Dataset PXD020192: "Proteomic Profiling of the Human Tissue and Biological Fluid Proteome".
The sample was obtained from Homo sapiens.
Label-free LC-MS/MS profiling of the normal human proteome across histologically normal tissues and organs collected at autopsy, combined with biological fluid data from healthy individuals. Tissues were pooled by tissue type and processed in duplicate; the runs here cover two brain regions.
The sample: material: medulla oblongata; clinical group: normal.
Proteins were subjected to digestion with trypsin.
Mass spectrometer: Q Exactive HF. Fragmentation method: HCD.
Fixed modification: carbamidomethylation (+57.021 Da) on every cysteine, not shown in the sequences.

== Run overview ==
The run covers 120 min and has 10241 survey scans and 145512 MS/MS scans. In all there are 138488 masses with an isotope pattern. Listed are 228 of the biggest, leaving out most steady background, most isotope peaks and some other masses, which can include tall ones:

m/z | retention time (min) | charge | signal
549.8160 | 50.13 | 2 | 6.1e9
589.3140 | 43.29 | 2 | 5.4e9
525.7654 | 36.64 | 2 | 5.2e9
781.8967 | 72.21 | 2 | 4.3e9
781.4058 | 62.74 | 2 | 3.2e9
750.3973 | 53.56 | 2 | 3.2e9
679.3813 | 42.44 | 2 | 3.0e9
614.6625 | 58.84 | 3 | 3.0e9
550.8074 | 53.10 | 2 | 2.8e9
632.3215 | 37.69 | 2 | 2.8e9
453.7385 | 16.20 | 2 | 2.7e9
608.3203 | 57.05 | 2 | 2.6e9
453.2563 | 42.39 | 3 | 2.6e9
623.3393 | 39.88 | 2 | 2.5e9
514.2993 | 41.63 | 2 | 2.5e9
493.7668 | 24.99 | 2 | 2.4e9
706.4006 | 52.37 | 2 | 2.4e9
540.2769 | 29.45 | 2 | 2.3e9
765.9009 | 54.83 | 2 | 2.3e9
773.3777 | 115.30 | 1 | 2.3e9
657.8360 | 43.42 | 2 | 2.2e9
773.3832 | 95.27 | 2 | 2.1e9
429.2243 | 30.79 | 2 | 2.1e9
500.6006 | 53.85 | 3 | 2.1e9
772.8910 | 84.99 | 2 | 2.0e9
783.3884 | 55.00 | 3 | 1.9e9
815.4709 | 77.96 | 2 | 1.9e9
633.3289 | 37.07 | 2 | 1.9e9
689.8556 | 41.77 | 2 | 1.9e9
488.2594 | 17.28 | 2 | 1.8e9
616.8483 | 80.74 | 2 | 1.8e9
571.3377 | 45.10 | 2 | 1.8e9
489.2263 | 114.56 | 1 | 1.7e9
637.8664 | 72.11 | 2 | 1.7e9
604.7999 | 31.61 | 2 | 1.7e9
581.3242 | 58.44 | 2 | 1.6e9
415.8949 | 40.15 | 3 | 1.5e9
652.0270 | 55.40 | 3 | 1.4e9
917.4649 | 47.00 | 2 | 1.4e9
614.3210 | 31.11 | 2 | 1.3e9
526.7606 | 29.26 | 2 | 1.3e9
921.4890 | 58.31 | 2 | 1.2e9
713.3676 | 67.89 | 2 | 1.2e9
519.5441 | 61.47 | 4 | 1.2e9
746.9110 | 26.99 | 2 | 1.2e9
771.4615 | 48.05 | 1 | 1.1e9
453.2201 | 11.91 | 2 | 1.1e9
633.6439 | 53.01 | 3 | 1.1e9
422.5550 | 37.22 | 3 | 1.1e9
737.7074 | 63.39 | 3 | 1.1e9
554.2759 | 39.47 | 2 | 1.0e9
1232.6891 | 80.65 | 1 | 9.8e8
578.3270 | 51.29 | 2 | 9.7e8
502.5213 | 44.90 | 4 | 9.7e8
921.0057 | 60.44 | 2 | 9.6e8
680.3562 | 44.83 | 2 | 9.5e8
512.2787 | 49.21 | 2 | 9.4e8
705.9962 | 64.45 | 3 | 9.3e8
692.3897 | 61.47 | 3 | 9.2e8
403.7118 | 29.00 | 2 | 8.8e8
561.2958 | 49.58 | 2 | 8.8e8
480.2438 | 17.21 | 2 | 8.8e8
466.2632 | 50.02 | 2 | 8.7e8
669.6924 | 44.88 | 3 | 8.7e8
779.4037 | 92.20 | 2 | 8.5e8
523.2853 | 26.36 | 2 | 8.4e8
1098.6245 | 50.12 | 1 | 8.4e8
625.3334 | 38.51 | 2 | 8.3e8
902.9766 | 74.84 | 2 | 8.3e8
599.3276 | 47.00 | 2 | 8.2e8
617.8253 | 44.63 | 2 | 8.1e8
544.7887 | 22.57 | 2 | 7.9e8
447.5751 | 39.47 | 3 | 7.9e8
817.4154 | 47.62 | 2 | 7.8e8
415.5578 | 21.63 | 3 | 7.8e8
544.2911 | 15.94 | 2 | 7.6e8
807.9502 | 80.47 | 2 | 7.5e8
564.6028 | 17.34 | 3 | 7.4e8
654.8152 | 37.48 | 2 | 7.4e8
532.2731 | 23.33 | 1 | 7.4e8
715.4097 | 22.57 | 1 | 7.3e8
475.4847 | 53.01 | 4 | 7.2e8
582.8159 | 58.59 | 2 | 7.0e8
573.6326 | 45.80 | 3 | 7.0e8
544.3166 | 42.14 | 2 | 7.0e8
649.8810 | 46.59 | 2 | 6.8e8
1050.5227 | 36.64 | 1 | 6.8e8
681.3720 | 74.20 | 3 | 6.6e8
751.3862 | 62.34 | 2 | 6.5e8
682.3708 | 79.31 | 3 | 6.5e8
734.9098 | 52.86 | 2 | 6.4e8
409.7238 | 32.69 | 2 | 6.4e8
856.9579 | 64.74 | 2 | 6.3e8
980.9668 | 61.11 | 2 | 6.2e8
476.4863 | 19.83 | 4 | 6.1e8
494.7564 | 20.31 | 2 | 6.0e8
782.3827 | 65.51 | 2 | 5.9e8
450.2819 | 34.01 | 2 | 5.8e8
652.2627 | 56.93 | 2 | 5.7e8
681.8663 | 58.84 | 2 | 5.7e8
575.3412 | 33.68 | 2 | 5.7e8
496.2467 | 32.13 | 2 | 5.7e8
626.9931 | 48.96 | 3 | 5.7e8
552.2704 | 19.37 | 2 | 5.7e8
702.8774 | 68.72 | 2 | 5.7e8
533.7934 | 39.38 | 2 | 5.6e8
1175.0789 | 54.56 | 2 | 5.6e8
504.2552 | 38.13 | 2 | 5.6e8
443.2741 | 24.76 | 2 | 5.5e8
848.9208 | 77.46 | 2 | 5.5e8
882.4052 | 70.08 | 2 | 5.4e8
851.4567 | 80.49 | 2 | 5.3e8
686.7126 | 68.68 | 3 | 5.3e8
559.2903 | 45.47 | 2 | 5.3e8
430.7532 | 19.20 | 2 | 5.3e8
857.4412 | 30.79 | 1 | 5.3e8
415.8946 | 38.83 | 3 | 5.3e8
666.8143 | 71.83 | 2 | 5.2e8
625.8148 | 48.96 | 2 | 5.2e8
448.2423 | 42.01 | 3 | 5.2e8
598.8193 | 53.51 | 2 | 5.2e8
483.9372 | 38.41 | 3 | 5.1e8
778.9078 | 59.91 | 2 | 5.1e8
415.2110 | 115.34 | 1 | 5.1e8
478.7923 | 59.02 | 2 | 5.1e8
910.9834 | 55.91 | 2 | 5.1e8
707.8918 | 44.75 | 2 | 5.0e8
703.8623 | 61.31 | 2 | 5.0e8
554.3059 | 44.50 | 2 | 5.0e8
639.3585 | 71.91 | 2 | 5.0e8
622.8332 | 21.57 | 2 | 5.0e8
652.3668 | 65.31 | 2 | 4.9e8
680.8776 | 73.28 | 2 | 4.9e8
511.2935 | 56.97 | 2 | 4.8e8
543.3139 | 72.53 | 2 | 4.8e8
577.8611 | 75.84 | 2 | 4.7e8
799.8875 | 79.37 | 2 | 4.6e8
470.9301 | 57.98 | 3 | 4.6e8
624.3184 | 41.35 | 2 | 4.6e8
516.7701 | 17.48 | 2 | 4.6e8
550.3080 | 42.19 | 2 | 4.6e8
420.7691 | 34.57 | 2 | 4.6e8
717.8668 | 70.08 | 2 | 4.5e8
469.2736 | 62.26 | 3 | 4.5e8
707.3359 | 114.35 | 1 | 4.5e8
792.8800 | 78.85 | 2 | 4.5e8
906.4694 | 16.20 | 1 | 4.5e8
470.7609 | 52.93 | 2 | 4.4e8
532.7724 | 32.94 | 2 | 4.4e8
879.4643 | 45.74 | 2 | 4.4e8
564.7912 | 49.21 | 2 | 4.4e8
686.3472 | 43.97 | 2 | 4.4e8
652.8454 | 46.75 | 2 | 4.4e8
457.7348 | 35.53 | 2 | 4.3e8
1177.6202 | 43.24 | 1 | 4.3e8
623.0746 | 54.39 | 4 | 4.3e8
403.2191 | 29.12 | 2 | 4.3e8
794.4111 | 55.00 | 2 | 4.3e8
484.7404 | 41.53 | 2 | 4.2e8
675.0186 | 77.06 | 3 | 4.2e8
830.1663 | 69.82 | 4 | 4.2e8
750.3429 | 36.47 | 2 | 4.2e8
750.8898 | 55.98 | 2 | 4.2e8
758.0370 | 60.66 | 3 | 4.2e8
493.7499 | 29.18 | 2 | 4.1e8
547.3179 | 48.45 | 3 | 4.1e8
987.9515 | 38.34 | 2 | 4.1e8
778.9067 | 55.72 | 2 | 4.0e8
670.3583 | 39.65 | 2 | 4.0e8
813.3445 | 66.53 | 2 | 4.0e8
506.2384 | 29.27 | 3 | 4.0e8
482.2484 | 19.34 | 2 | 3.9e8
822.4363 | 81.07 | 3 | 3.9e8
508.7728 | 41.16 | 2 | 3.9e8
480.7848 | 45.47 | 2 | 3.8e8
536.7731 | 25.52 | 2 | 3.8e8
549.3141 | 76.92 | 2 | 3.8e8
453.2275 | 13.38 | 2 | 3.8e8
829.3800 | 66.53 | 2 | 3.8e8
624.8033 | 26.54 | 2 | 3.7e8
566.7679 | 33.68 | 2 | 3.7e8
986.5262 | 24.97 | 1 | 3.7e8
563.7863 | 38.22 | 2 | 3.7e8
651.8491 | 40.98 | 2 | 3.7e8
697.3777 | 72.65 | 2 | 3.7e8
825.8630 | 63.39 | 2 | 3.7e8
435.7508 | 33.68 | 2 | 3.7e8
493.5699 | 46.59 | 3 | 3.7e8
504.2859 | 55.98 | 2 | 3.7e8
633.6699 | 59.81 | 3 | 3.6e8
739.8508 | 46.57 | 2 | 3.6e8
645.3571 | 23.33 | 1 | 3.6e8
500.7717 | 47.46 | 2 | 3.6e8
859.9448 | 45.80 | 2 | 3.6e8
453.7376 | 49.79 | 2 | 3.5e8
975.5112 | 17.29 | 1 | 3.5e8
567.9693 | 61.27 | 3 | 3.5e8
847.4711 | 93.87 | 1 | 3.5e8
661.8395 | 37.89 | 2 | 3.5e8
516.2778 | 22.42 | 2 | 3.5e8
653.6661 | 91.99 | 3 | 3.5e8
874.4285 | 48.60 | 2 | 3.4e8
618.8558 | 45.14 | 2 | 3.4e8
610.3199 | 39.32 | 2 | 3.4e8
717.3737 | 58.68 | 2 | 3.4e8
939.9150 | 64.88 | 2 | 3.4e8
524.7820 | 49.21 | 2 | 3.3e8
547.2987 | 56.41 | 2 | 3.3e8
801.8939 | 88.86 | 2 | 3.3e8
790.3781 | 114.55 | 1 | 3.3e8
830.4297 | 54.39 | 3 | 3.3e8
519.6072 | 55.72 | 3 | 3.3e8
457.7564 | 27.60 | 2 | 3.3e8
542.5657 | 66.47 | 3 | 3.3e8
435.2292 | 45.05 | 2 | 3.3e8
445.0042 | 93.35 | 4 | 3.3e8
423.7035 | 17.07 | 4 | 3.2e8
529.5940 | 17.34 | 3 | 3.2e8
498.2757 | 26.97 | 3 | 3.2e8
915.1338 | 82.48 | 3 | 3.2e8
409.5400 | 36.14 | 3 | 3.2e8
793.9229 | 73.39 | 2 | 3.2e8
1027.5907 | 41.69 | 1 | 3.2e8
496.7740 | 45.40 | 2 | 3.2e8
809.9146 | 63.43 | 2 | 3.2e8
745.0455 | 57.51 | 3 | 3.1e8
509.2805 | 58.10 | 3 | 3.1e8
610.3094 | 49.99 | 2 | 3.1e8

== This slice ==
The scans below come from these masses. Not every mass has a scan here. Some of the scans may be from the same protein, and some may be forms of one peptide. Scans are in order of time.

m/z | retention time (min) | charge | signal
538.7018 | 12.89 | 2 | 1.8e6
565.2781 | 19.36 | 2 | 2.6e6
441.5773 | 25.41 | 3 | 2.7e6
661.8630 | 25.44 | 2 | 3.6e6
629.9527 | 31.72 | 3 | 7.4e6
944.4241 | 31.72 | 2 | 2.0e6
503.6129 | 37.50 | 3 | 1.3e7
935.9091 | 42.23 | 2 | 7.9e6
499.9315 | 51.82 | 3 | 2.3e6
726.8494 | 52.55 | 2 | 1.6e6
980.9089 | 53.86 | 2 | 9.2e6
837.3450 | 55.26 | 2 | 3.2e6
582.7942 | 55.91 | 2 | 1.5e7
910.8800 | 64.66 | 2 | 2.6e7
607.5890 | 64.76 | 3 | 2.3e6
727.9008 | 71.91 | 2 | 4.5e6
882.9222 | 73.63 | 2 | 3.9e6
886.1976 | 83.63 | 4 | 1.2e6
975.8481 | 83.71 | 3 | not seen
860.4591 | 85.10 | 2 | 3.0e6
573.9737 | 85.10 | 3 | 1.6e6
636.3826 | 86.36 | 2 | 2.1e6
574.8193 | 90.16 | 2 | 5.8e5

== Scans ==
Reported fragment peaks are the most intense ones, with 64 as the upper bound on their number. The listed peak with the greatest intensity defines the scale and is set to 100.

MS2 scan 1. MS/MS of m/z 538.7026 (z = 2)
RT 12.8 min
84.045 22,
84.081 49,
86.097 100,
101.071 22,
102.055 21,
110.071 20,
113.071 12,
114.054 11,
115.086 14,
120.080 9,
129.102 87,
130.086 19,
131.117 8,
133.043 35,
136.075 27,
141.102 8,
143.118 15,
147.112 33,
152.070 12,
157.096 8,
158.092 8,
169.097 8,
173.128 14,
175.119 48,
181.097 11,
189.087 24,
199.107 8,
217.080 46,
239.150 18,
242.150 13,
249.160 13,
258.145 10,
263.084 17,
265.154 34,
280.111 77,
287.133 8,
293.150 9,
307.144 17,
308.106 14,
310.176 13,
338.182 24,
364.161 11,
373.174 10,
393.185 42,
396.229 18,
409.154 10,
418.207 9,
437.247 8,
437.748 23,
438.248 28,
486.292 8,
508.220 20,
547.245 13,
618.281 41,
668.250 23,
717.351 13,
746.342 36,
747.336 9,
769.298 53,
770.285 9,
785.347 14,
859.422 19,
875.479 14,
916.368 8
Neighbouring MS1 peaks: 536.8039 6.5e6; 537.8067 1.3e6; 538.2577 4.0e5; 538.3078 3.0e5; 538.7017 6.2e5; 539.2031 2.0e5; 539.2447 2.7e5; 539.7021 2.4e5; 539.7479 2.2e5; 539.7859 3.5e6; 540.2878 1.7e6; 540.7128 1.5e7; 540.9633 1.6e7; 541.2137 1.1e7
Match: CFTCSNCK (prob. 0.99)
Source protein: Isoform 1 of Four and a half LIM domains protein 1 (FHL1, Q13642-1) (or a close relative)
Annotation: 84.081 = imm K-NH3, 120.080 = imm F, 129.102 = y1-H2O, 130.086 = y1-NH3, 133.043 = a1, 147.112 = y1, 280.111 = a2, 307.144 = y2, 308.106 = b2, 409.154 = b3, 508.220 = y4, 668.250 = y5, 769.298 = y6, 916.368 = y7

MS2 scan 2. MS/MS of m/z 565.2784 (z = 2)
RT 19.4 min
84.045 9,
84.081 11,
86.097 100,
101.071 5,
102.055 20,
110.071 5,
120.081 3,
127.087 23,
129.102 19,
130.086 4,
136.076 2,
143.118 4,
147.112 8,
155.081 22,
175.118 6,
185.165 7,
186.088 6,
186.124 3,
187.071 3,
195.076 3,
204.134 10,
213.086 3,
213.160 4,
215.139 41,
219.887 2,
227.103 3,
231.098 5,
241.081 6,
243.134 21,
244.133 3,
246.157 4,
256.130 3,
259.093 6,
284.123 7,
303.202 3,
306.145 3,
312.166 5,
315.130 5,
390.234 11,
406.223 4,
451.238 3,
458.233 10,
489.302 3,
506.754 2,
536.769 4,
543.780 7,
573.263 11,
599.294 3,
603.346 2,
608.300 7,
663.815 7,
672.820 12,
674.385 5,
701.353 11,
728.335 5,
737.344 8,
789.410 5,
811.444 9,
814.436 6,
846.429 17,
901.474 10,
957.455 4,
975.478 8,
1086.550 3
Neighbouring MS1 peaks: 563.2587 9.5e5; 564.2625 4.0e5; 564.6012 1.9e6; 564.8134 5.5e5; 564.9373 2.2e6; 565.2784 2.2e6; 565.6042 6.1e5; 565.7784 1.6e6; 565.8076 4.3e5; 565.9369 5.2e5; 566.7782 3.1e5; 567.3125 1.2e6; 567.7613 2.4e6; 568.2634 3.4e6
Match: GPEGDANVSVGK (prob. 0.99)
Source protein: Sodium- and chloride-dependent glycine transporter 2 (SLC6A5, Q9Y345)
Annotation: 84.045 = imm E-H2O, 84.081 = imm K-NH3, 102.055 = imm E, 127.087 = a2, 129.102 = y1-H2O, 130.086 = y1-NH3, 147.112 = y1, 155.081 = b2, 186.124 = y2-H2O, 204.134 = y2, 256.130 = a3, 284.123 = b3, 303.202 = y3, 390.234 = y4, 489.302 = y5, 536.769 = y11++, 603.346 = y6, 674.385 = y7, 789.410 = y8, 846.429 = y9, 957.455 = y10-H2O, 975.478 = y10

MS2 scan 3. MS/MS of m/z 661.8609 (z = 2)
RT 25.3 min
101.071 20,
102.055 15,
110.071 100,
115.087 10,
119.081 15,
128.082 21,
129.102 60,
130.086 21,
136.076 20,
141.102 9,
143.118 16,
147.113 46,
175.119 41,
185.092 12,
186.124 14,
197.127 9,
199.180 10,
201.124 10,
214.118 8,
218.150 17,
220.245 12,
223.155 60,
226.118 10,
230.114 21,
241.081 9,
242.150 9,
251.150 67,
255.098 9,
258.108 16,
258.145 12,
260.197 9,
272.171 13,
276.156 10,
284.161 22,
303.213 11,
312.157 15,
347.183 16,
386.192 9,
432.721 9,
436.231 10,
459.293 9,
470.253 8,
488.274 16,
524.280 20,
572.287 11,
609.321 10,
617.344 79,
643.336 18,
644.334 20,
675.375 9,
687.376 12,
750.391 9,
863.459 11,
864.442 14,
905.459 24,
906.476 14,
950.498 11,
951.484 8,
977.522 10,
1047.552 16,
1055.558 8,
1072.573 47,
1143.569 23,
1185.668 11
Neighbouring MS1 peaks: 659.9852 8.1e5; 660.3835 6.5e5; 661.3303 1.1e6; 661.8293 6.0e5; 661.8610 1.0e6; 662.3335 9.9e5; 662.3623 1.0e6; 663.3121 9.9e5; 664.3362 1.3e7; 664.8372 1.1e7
Match: HLNATVNNLQAK (prob. 0.99)
Source protein: Protein RUFY3 (RUFY3, Q7L099)
Annotation: 101.071 = imm Q, 110.071 = imm H, 129.102 = y1-H2O, 130.086 = y1-NH3, 147.113 = y1, 201.124 = y2-NH3, 218.150 = y2, 223.155 = a2, 251.150 = b2, 347.183 = b3-H2O, 432.721 = b8++, 436.231 = b4, 459.293 = y4, 687.376 = y6, 750.391 = b7, 864.442 = b8, 977.522 = b9, 1055.558 = y10-NH3, 1072.573 = y10, 1185.668 = y11

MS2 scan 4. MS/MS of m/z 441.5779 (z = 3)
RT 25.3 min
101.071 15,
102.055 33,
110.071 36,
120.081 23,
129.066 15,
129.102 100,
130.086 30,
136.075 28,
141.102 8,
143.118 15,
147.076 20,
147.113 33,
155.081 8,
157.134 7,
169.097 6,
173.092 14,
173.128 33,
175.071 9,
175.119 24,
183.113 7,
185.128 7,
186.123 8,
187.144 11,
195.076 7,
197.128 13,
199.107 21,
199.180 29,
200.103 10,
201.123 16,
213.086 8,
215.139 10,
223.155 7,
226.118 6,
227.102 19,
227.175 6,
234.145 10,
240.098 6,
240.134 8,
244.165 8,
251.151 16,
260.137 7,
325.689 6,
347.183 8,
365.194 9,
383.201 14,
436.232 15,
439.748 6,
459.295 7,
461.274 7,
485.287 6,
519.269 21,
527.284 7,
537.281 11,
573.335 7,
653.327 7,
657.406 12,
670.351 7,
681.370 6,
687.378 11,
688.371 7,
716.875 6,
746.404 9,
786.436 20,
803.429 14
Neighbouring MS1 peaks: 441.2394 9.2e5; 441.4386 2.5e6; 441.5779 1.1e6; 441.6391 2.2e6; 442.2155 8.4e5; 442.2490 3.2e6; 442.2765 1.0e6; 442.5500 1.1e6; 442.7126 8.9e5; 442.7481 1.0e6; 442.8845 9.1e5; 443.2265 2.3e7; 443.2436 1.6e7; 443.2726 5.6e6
Same neutral mass as scan 3, in a different charge state and at about the same time. The peaks in common include scan 3's b2, b4, y1, y4 and y6.
Match: HLNATVNNLQAK (prob. 0.99)
Source protein: Protein RUFY3 (RUFY3, Q7L099)
Annotation: 101.071 = imm Q, 110.071 = imm H, 129.102 = y1-H2O, 130.086 = y1-NH3, 147.113 = y1, 201.123 = y2-NH3, 223.155 = a2, 251.151 = b2, 260.137 = b5-H2O++, 347.183 = b3-H2O, 365.194 = b3, 436.232 = b4, 459.295 = y4, 519.269 = b5-H2O, 537.281 = b5, 573.335 = y5, 670.351 = y6-NH3, 687.378 = y6

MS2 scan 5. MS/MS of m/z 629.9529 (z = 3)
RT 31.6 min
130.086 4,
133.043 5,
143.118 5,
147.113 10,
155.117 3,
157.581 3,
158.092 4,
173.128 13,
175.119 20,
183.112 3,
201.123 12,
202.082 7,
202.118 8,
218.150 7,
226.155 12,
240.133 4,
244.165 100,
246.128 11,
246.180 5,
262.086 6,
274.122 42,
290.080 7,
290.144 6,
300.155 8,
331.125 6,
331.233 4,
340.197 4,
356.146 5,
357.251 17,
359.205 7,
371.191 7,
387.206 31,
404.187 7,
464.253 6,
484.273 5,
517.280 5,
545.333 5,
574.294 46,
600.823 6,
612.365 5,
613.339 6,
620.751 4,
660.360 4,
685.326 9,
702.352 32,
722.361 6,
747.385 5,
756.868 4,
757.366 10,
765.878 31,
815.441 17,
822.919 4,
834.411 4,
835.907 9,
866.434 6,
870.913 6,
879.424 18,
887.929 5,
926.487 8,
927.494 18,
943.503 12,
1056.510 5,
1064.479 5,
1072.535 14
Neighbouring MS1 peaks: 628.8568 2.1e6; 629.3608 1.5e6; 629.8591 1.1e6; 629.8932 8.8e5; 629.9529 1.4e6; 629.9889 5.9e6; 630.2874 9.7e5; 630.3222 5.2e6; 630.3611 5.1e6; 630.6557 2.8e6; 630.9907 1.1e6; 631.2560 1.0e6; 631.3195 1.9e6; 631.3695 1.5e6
Match: CEVQHGIDDSSDAVEVK (prob. 0.90)
Source protein: Brevican core protein (BCAN, Q96GW7)
Annotation: 130.086 = y1-NH3, 133.043 = a1, 147.113 = y1, 246.180 = y2, 262.086 = a2, 290.080 = b2, 356.146 = b6++, 545.333 = y5, 660.360 = y6, 747.385 = y7, 834.411 = y8, 1064.479 = y10

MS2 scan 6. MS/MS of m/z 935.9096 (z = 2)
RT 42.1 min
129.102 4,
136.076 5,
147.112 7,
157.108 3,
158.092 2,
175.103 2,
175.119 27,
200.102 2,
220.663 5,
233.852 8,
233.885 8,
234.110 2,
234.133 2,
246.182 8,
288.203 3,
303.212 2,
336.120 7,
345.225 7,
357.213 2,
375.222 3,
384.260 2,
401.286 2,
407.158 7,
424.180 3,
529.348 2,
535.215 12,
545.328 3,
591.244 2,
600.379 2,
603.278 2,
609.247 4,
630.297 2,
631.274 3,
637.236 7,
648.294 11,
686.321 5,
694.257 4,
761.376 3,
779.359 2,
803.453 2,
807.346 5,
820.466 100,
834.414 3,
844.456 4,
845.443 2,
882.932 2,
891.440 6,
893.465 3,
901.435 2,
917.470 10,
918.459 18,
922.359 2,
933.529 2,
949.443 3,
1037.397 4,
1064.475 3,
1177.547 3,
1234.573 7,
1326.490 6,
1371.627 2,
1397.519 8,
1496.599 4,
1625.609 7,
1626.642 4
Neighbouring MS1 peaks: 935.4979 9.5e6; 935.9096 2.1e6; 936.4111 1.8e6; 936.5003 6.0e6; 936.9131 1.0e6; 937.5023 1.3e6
Relative to scan 5, the neutral mass is about 17.03 Da lighter. Shared peaks include that scan's y1, y2, y5, y8 and y10.
Match: CEVQ(-nh3)HGIDDSSDAVEVK (prob. 0.70)
Source protein: Brevican core protein (BCAN, Q96GW7), if the peptide is right
Annotation: 129.102 = y1-H2O, 147.112 = y1, 246.182 = y2, 357.213 = y3-H2O, 375.222 = y3, 545.328 = y5, 637.236 = b5, 686.321 = y13++, 694.257 = b6, 807.346 = b7, 834.414 = y8, 922.359 = b8, 949.443 = y9, 1037.397 = b9, 1064.475 = y10, 1177.547 = y11, 1234.573 = y12, 1326.490 = b12, 1371.627 = y13, 1397.519 = b13, 1496.599 = b14, 1625.609 = b15

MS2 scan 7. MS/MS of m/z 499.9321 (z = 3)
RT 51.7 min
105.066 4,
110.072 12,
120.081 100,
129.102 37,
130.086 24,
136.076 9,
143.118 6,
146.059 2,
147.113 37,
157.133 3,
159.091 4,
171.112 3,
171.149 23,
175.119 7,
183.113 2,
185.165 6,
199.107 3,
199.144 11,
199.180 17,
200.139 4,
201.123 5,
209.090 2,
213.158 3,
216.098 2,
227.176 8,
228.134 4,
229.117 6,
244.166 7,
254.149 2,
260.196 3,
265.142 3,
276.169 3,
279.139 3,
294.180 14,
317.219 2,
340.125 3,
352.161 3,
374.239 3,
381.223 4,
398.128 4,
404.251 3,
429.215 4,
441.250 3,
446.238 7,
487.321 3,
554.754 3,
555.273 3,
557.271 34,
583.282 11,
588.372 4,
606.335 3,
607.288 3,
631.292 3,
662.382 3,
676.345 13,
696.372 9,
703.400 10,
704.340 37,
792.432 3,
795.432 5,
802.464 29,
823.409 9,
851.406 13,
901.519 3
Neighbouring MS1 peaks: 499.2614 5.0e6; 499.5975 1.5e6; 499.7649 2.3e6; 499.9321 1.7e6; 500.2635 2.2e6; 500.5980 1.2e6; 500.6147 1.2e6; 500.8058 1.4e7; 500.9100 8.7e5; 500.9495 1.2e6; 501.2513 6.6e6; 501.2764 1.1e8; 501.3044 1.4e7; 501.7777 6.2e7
Match: LLLDSCVISDHPK as its M+1 isotope (prob. 0.99)
Source protein: Sodium- and chloride-dependent glycine transporter 2 (SLC6A5, Q9Y345)
Annotation: 110.072 = imm H, 129.102 = y1-H2O, 130.086 = y1-NH3, 147.113 = y1, 199.180 = a2, 227.176 = b2, 244.166 = y2, 340.125 = int(SDH), 381.223 = y3, 583.282 = y5, 696.372 = y6, 795.432 = y7

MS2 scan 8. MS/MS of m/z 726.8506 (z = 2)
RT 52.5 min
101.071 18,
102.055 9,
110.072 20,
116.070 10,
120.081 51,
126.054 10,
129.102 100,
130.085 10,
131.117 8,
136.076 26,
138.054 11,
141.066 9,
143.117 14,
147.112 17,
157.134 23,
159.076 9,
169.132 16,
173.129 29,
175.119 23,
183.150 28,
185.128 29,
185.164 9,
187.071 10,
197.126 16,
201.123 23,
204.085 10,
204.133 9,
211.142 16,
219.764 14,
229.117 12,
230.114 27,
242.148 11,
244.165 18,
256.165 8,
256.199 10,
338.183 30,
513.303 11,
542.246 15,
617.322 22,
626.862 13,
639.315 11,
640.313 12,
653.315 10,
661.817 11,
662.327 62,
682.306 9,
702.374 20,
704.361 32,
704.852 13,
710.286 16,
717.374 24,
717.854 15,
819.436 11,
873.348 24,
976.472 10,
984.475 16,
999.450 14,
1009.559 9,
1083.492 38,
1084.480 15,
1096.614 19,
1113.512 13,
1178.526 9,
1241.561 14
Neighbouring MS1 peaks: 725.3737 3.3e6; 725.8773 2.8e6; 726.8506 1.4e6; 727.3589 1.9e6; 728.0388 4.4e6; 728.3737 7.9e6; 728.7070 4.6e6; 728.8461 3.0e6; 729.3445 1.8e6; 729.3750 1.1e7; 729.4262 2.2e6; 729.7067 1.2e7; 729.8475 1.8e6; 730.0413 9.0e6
Match: ALANPLYCPDYR (prob. 0.99)
Source protein: Cytochrome b-c1 complex subunit 2, mitochondrial (UQCRC2, P22695)
Annotation: 136.076 = imm Y, 157.134 = a2, 175.119 = y1, 185.128 = b2, 256.165 = b3, 338.183 = y2, 542.246 = y8++, 710.286 = y5, 717.854 = parent-H2O++, 873.348 = y6, 1083.492 = y8

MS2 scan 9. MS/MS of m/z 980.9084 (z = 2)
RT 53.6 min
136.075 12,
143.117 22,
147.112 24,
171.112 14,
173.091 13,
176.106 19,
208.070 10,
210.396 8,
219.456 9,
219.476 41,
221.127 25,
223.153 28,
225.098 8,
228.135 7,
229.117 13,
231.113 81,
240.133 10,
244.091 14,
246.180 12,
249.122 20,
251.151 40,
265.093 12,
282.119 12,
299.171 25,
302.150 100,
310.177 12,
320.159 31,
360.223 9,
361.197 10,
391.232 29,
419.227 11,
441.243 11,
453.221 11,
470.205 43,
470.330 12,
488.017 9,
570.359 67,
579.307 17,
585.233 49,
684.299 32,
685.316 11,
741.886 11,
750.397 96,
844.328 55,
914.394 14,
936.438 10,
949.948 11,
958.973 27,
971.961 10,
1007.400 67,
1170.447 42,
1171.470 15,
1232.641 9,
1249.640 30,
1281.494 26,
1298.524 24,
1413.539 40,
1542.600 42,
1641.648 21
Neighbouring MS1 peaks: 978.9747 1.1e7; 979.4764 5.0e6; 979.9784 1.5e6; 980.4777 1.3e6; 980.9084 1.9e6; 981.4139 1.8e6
Match: FTAVEDQYYCVDCYK (prob. 0.99)
Source protein: Isoform 1 of Four and a half LIM domains protein 1 (FHL1, Q13642-1) (or a close relative)
Annotation: 136.075 = imm Y, 143.117 = int(AV-CO), 147.112 = y1, 171.112 = int(AV), 173.091 = int(TA), 221.127 = a2, 229.117 = int(VE), 231.113 = b2-H2O, 244.091 = int(DQ), 249.122 = b2, 302.150 = b3-H2O, 310.177 = y2, 320.159 = b3, 391.232 = a4, 419.227 = b4, 470.205 = y3, 585.233 = y4, 684.299 = y5, 844.328 = y6, 1007.400 = y7, 1170.447 = y8, 1281.494 = y9-NH3, 1298.524 = y9, 1413.539 = y10, 1641.648 = y12

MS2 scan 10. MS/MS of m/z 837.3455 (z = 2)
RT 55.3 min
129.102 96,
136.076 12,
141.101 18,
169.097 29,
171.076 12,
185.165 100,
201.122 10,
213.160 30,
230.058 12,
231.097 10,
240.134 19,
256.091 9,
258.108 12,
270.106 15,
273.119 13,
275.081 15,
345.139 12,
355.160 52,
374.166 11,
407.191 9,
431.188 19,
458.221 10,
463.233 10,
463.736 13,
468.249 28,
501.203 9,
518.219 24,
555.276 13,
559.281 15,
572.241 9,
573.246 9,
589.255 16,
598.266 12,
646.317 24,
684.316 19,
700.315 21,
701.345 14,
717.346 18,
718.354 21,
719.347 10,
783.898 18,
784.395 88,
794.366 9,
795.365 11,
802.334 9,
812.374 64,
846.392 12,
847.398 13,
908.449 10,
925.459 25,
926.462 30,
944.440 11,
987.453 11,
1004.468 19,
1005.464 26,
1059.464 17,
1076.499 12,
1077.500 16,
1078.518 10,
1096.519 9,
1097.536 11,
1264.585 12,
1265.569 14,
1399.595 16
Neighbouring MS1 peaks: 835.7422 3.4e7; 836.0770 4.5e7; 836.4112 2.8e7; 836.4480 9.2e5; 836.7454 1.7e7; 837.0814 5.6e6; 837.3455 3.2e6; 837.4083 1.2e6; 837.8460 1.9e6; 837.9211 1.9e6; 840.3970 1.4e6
Match: CNPGWDAFQGACYK (prob. 0.70)
Source protein: Brevican core protein (BCAN, Q96GW7), if the peptide is right
Annotation: 129.102 = y1-H2O, 136.076 = imm Y, 275.081 = b2, 598.266 = y5, 700.315 = y12++, 944.440 = y8, 1059.464 = y9, 1399.595 = y12

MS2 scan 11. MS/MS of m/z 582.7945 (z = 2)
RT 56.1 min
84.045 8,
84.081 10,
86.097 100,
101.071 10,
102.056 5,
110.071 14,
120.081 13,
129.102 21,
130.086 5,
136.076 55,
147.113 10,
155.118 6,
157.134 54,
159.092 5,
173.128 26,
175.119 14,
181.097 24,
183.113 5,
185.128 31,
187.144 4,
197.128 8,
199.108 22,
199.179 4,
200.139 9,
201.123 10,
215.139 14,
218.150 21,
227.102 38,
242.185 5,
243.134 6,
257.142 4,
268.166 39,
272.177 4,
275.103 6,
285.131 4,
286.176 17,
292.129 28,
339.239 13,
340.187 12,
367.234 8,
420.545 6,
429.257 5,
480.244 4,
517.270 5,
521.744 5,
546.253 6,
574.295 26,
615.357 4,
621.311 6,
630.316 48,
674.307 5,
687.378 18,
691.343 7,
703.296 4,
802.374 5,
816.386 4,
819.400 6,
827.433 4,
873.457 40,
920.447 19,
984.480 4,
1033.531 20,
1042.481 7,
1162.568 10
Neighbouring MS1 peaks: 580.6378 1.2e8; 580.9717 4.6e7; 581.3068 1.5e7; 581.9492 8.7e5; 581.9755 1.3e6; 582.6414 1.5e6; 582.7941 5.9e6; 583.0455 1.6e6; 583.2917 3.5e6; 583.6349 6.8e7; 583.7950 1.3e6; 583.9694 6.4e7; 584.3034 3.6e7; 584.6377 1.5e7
Match: YQWIGLNDR (prob. 0.99)
Source protein: Brevican core protein (BCAN, Q96GW7) (or a close relative)
Annotation: 84.045 = imm Q-NH3, 86.097 = imm L/I, 101.071 = imm Q, 136.076 = imm Y, 159.092 = imm W, 175.119 = y1, 275.103 = b2-NH3, 292.129 = b2, 517.270 = y4, 574.295 = y5, 687.378 = y6, 873.457 = y7, 984.480 = y8-NH3

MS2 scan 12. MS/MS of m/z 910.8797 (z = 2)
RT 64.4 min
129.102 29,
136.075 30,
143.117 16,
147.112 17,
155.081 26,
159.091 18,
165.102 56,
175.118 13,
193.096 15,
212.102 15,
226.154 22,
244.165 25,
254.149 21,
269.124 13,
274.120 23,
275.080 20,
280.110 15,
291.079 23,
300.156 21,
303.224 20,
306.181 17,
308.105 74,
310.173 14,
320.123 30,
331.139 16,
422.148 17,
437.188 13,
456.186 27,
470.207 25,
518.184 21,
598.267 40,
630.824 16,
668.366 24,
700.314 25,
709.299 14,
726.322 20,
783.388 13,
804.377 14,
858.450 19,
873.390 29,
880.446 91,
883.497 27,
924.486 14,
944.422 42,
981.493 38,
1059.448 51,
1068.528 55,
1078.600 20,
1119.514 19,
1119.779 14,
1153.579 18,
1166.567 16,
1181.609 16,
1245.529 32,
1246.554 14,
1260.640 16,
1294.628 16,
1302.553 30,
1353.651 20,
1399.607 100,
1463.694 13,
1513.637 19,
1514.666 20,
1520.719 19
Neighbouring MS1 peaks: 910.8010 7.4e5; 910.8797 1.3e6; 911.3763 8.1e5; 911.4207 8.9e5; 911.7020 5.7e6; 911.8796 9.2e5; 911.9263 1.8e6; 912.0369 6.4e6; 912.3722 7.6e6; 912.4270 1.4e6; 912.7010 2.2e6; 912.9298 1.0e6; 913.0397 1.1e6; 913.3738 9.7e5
Match: FCNPGWDAFQGACYK (prob. 0.99)
Source protein: Brevican core protein (BCAN, Q96GW7)
Annotation: 129.102 = y1-H2O, 136.075 = imm Y, 147.112 = y1, 159.091 = imm W, 269.124 = int(NPG), 280.110 = a2, 308.105 = b2, 310.173 = y2, 422.148 = b3, 456.186 = int(PGWD), 470.207 = y3, 598.267 = y5, 700.314 = y12++, 709.299 = y6-NH3, 726.322 = y6, 873.390 = y7, 944.422 = y8, 1059.448 = y9, 1245.529 = y10, 1302.553 = y11, 1399.607 = y12, 1513.637 = y13

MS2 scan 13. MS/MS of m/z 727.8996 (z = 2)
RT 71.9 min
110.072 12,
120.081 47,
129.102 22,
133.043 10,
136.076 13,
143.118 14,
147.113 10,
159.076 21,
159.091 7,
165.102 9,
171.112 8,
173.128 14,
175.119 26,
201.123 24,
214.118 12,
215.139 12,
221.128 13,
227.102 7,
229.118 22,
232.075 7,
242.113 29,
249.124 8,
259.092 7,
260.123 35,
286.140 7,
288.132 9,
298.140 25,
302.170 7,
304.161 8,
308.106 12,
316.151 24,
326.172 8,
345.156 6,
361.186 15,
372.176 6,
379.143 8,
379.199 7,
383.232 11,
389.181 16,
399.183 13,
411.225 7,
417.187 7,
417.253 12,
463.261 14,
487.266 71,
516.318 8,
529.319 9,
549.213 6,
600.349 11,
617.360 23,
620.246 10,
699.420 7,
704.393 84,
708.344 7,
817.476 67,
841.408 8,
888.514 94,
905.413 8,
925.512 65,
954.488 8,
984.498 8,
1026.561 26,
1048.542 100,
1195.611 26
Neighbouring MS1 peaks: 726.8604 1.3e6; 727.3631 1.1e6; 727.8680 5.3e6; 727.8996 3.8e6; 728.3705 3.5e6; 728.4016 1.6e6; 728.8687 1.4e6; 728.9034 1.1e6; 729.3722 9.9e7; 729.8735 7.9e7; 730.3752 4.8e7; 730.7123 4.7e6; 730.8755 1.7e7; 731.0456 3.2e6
Match: LDSITPEVLPGWK (prob. 0.99)
Source protein: MICOS complex subunit MIC60 (IMMT, Q16891)
Annotation: 129.102 = y1-H2O, 147.113 = y1, 159.091 = imm W, 201.123 = a2, 229.118 = b2, 298.140 = b3-H2O, 302.170 = int(SIT), 316.151 = b3, 326.172 = int(PEV), 411.225 = b4-H2O, 463.261 = y8++, 487.266 = y4, 600.349 = y5, 699.420 = y6, 925.512 = y8, 1026.561 = y9

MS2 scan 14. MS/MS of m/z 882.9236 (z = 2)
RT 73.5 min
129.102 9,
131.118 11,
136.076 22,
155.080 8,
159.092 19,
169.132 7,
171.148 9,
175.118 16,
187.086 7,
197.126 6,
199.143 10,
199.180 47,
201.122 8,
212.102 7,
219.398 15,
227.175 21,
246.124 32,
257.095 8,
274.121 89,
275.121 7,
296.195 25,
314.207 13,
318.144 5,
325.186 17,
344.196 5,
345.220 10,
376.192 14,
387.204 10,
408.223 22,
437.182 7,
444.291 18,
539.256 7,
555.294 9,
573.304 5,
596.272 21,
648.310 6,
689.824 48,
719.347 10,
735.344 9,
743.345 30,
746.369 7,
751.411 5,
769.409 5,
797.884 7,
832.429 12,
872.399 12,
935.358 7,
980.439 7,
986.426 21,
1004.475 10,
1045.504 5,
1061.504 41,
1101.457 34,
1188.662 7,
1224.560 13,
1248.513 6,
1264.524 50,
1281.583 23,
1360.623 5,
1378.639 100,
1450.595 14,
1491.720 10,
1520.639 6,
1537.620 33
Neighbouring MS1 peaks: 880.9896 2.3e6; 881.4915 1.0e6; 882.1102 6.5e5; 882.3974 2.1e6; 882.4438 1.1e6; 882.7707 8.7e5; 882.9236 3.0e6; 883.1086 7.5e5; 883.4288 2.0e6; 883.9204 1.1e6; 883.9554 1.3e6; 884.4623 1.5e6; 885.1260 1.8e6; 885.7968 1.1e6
Match: LCLPGYGGDLCDVGLR (prob. 0.99)
Source protein: Brevican core protein (BCAN, Q96GW7)
Annotation: 136.076 = imm Y, 155.080 = int(PG), 175.118 = y1, 246.124 = a2, 274.121 = b2, 318.144 = int(PGY), 345.220 = y3, 387.204 = b3, 444.291 = y4, 689.824 = y13++, 719.347 = y6, 743.345 = b7-H2O, 746.369 = y14++, 832.429 = y7, 1004.475 = y9, 1061.504 = y10, 1224.560 = y11, 1281.583 = y12, 1360.623 = y13-H2O, 1378.639 = y13, 1491.720 = y14

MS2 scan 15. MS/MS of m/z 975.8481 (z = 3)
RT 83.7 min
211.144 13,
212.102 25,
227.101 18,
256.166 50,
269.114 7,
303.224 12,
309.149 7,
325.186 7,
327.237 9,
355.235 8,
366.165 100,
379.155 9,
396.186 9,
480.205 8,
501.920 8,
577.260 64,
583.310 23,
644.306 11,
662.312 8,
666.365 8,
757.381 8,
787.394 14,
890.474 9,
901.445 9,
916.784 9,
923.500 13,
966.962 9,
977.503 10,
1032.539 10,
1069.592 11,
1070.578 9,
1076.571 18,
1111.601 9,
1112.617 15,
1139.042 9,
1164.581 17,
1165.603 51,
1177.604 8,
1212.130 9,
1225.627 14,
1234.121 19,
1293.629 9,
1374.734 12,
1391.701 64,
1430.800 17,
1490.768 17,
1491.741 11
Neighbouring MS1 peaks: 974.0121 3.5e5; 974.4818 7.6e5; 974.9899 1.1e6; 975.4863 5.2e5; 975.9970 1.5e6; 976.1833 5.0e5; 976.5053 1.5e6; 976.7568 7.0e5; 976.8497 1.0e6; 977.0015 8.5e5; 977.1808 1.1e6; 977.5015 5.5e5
Match: unknown

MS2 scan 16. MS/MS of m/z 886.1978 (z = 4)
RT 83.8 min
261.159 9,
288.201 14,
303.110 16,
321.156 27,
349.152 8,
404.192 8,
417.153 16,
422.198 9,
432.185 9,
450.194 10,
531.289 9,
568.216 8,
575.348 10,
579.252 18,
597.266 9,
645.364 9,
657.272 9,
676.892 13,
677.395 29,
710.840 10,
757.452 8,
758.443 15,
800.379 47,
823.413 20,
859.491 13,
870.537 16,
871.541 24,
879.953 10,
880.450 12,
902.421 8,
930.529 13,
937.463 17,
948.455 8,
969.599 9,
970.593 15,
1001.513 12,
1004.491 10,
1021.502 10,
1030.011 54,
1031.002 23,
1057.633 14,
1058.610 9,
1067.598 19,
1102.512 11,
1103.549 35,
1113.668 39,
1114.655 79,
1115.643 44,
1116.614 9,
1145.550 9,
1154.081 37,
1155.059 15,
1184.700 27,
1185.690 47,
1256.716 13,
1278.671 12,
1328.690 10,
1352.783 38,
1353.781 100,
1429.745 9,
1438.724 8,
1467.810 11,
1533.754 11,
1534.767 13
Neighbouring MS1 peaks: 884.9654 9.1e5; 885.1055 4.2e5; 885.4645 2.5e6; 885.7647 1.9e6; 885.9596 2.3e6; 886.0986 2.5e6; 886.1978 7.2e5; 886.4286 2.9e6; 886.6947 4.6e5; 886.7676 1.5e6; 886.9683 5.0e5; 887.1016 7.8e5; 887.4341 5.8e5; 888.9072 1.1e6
Match: unknown

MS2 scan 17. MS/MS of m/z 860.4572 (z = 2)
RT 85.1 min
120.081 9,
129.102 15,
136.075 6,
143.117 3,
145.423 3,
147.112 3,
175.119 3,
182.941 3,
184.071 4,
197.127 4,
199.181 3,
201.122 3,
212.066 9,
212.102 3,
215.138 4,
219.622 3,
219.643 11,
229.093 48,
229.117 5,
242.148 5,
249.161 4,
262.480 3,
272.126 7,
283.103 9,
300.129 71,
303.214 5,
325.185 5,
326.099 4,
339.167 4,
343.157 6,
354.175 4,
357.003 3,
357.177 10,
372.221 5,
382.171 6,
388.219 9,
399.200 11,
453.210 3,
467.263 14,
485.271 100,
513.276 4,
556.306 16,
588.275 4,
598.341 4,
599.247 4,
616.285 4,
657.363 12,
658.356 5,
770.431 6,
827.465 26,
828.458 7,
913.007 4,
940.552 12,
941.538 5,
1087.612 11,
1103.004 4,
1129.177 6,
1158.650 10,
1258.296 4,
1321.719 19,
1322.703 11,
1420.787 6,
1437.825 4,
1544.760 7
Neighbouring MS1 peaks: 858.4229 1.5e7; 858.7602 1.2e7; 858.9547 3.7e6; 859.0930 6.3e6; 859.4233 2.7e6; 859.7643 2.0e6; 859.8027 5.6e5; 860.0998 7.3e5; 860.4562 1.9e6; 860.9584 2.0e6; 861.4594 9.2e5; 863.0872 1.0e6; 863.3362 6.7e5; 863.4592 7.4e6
Match: NNAVYAFLGLTAPPGSK (prob. 0.99)
Source protein: Adapter SH3BGRL (SH3BGRL, O75368)
Annotation: 120.081 = imm F, 129.102 = y1-H2O, 136.075 = imm Y, 147.112 = y1, 197.127 = int(LT-H2O), 212.066 = b2-NH3, 215.138 = int(LT), 229.093 = b2, 283.103 = b3-NH3, 300.129 = b3, 339.167 = int(PPGS), 382.171 = b4-NH3, 388.219 = y4, 399.200 = b4, 467.263 = y5-H2O, 485.271 = y5, 556.306 = y6, 616.285 = b6-NH3, 657.363 = y7, 770.431 = y8, 827.465 = y9, 940.552 = y10, 1087.612 = y11, 1158.650 = y12, 1321.719 = y13, 1420.787 = y14

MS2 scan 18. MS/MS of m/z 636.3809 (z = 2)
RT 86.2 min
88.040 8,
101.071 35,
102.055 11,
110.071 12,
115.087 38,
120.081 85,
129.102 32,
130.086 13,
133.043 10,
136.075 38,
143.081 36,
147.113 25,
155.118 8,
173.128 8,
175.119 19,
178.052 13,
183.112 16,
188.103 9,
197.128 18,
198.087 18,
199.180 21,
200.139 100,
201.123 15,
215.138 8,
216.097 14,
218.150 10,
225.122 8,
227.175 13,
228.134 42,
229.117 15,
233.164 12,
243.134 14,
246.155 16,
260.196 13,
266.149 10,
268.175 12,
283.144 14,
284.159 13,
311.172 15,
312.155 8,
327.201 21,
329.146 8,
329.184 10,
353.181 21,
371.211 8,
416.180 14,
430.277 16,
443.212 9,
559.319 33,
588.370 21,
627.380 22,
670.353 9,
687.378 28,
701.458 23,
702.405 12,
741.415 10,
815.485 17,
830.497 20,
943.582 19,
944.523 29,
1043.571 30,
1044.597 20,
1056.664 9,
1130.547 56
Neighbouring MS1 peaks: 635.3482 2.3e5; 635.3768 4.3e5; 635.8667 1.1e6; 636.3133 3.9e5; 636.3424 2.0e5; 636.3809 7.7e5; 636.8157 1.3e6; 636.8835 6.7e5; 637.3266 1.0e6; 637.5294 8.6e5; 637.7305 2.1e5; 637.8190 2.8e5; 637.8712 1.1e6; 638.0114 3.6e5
Match: QSILELGSLLAK (prob. 0.99)
Source protein: 26S proteasome non-ATPase regulatory subunit 11 (PSMD11, O00231)
Annotation: 101.071 = a1, 102.055 = imm E, 129.102 = y1-H2O, 130.086 = y1-NH3, 147.113 = y1, 188.103 = a2, 198.087 = b2-H2O, 200.139 = y2-H2O, 201.123 = y2-NH3, 216.097 = b2, 218.150 = y2, 311.172 = b3-H2O, 312.155 = b3-NH3, 329.184 = b3, 588.370 = y6, 627.380 = parent-H2O++, 701.458 = y7, 741.415 = b7, 830.497 = y8, 943.582 = y9, 1056.664 = y10

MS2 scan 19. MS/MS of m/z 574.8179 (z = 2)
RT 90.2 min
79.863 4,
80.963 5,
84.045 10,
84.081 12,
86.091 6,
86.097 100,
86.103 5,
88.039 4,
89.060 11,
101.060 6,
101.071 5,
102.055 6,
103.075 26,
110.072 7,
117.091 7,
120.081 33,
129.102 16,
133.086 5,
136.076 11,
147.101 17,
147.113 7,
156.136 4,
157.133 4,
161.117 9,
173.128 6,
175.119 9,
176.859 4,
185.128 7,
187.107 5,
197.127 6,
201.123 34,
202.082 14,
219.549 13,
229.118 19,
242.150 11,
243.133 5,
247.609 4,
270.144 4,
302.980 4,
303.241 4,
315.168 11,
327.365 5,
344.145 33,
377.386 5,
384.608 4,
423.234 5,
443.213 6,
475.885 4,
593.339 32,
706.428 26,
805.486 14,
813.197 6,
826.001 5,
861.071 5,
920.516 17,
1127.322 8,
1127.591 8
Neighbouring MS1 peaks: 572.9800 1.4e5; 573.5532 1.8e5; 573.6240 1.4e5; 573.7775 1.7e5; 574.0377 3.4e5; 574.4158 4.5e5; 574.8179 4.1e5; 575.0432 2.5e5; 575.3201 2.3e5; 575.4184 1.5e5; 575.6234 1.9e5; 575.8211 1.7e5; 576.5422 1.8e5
Match: DLDVLGLTFR (prob. 0.98)
Source protein: Beta-arrestin-1 (ARRB1, P49407) (or a close relative)
Annotation: 86.097 = imm L/I, 88.039 = a1, 120.081 = imm F, 175.119 = y1, 201.123 = a2, 229.118 = b2, 344.145 = b3, 423.234 = y3, 443.213 = b4, 593.339 = y5, 706.428 = y6, 805.486 = y7, 920.516 = y8

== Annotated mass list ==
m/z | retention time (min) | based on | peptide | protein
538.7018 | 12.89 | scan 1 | CFTCSNCK | FHL1 (or a close relative)
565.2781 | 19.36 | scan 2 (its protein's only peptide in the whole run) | GPEGDANVSVGK | SLC6A5 (rests on one peptide)
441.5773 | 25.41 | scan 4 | HLNATVNNLQAK | RUFY3
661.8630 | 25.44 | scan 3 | HLNATVNNLQAK | RUFY3
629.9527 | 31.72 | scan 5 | CEVQHGIDDSSDAVEVK | BCAN
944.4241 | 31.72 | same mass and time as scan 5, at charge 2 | CEVQHGIDDSSDAVEVK | BCAN
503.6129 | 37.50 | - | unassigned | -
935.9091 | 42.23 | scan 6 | CEVQ(-nh3)HGIDDSSDAVEVK (uncertain) | BCAN, if the peptide is right
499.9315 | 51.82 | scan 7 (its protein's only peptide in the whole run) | LLLDSCVISDHPK as its M+1 isotope | SLC6A5 (rests on one peptide)
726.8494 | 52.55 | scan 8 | ALANPLYCPDYR | UQCRC2
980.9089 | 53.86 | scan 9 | FTAVEDQYYCVDCYK | FHL1 (or a close relative)
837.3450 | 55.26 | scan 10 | CNPGWDAFQGACYK (uncertain) | BCAN, if the peptide is right
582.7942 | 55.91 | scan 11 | YQWIGLNDR | BCAN (or a close relative)
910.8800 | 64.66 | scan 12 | FCNPGWDAFQGACYK | BCAN
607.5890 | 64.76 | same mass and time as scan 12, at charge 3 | FCNPGWDAFQGACYK | BCAN
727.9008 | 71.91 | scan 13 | LDSITPEVLPGWK | IMMT
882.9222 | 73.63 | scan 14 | LCLPGYGGDLCDVGLR | BCAN
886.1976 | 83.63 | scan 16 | unassigned | -
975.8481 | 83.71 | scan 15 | unassigned | -
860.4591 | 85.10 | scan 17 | NNAVYAFLGLTAPPGSK | SH3BGRL
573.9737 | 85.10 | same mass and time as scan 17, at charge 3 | NNAVYAFLGLTAPPGSK | SH3BGRL
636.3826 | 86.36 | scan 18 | QSILELGSLLAK | PSMD11
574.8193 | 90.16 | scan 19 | DLDVLGLTFR | ARRB1 (or a close relative)

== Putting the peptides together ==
- Scans 1 and 9: 2 peptides of Isoform 1 of Four and a half LIM domains protein 1 (FHL1, Q13642-1). These scans cover residues 126-133 and 200-214 of its 280 residues. Each could also come from a close relative.
- Scans 2 and 7: 2 peptides of Sodium- and chloride-dependent glycine transporter 2 (SLC6A5, Q9Y345). These scans cover residues 127-138 and 326-338 of its 797 residues.
- Scans 5, 11, 12 and 14: 4 peptides of Brevican core protein (BCAN, Q96GW7). These scans cover residues 137-153, 671-701 and 742-750 of its 911 residues. 1 of the peptides could also come from a close relative. Scans 6 and 10 may belong here too.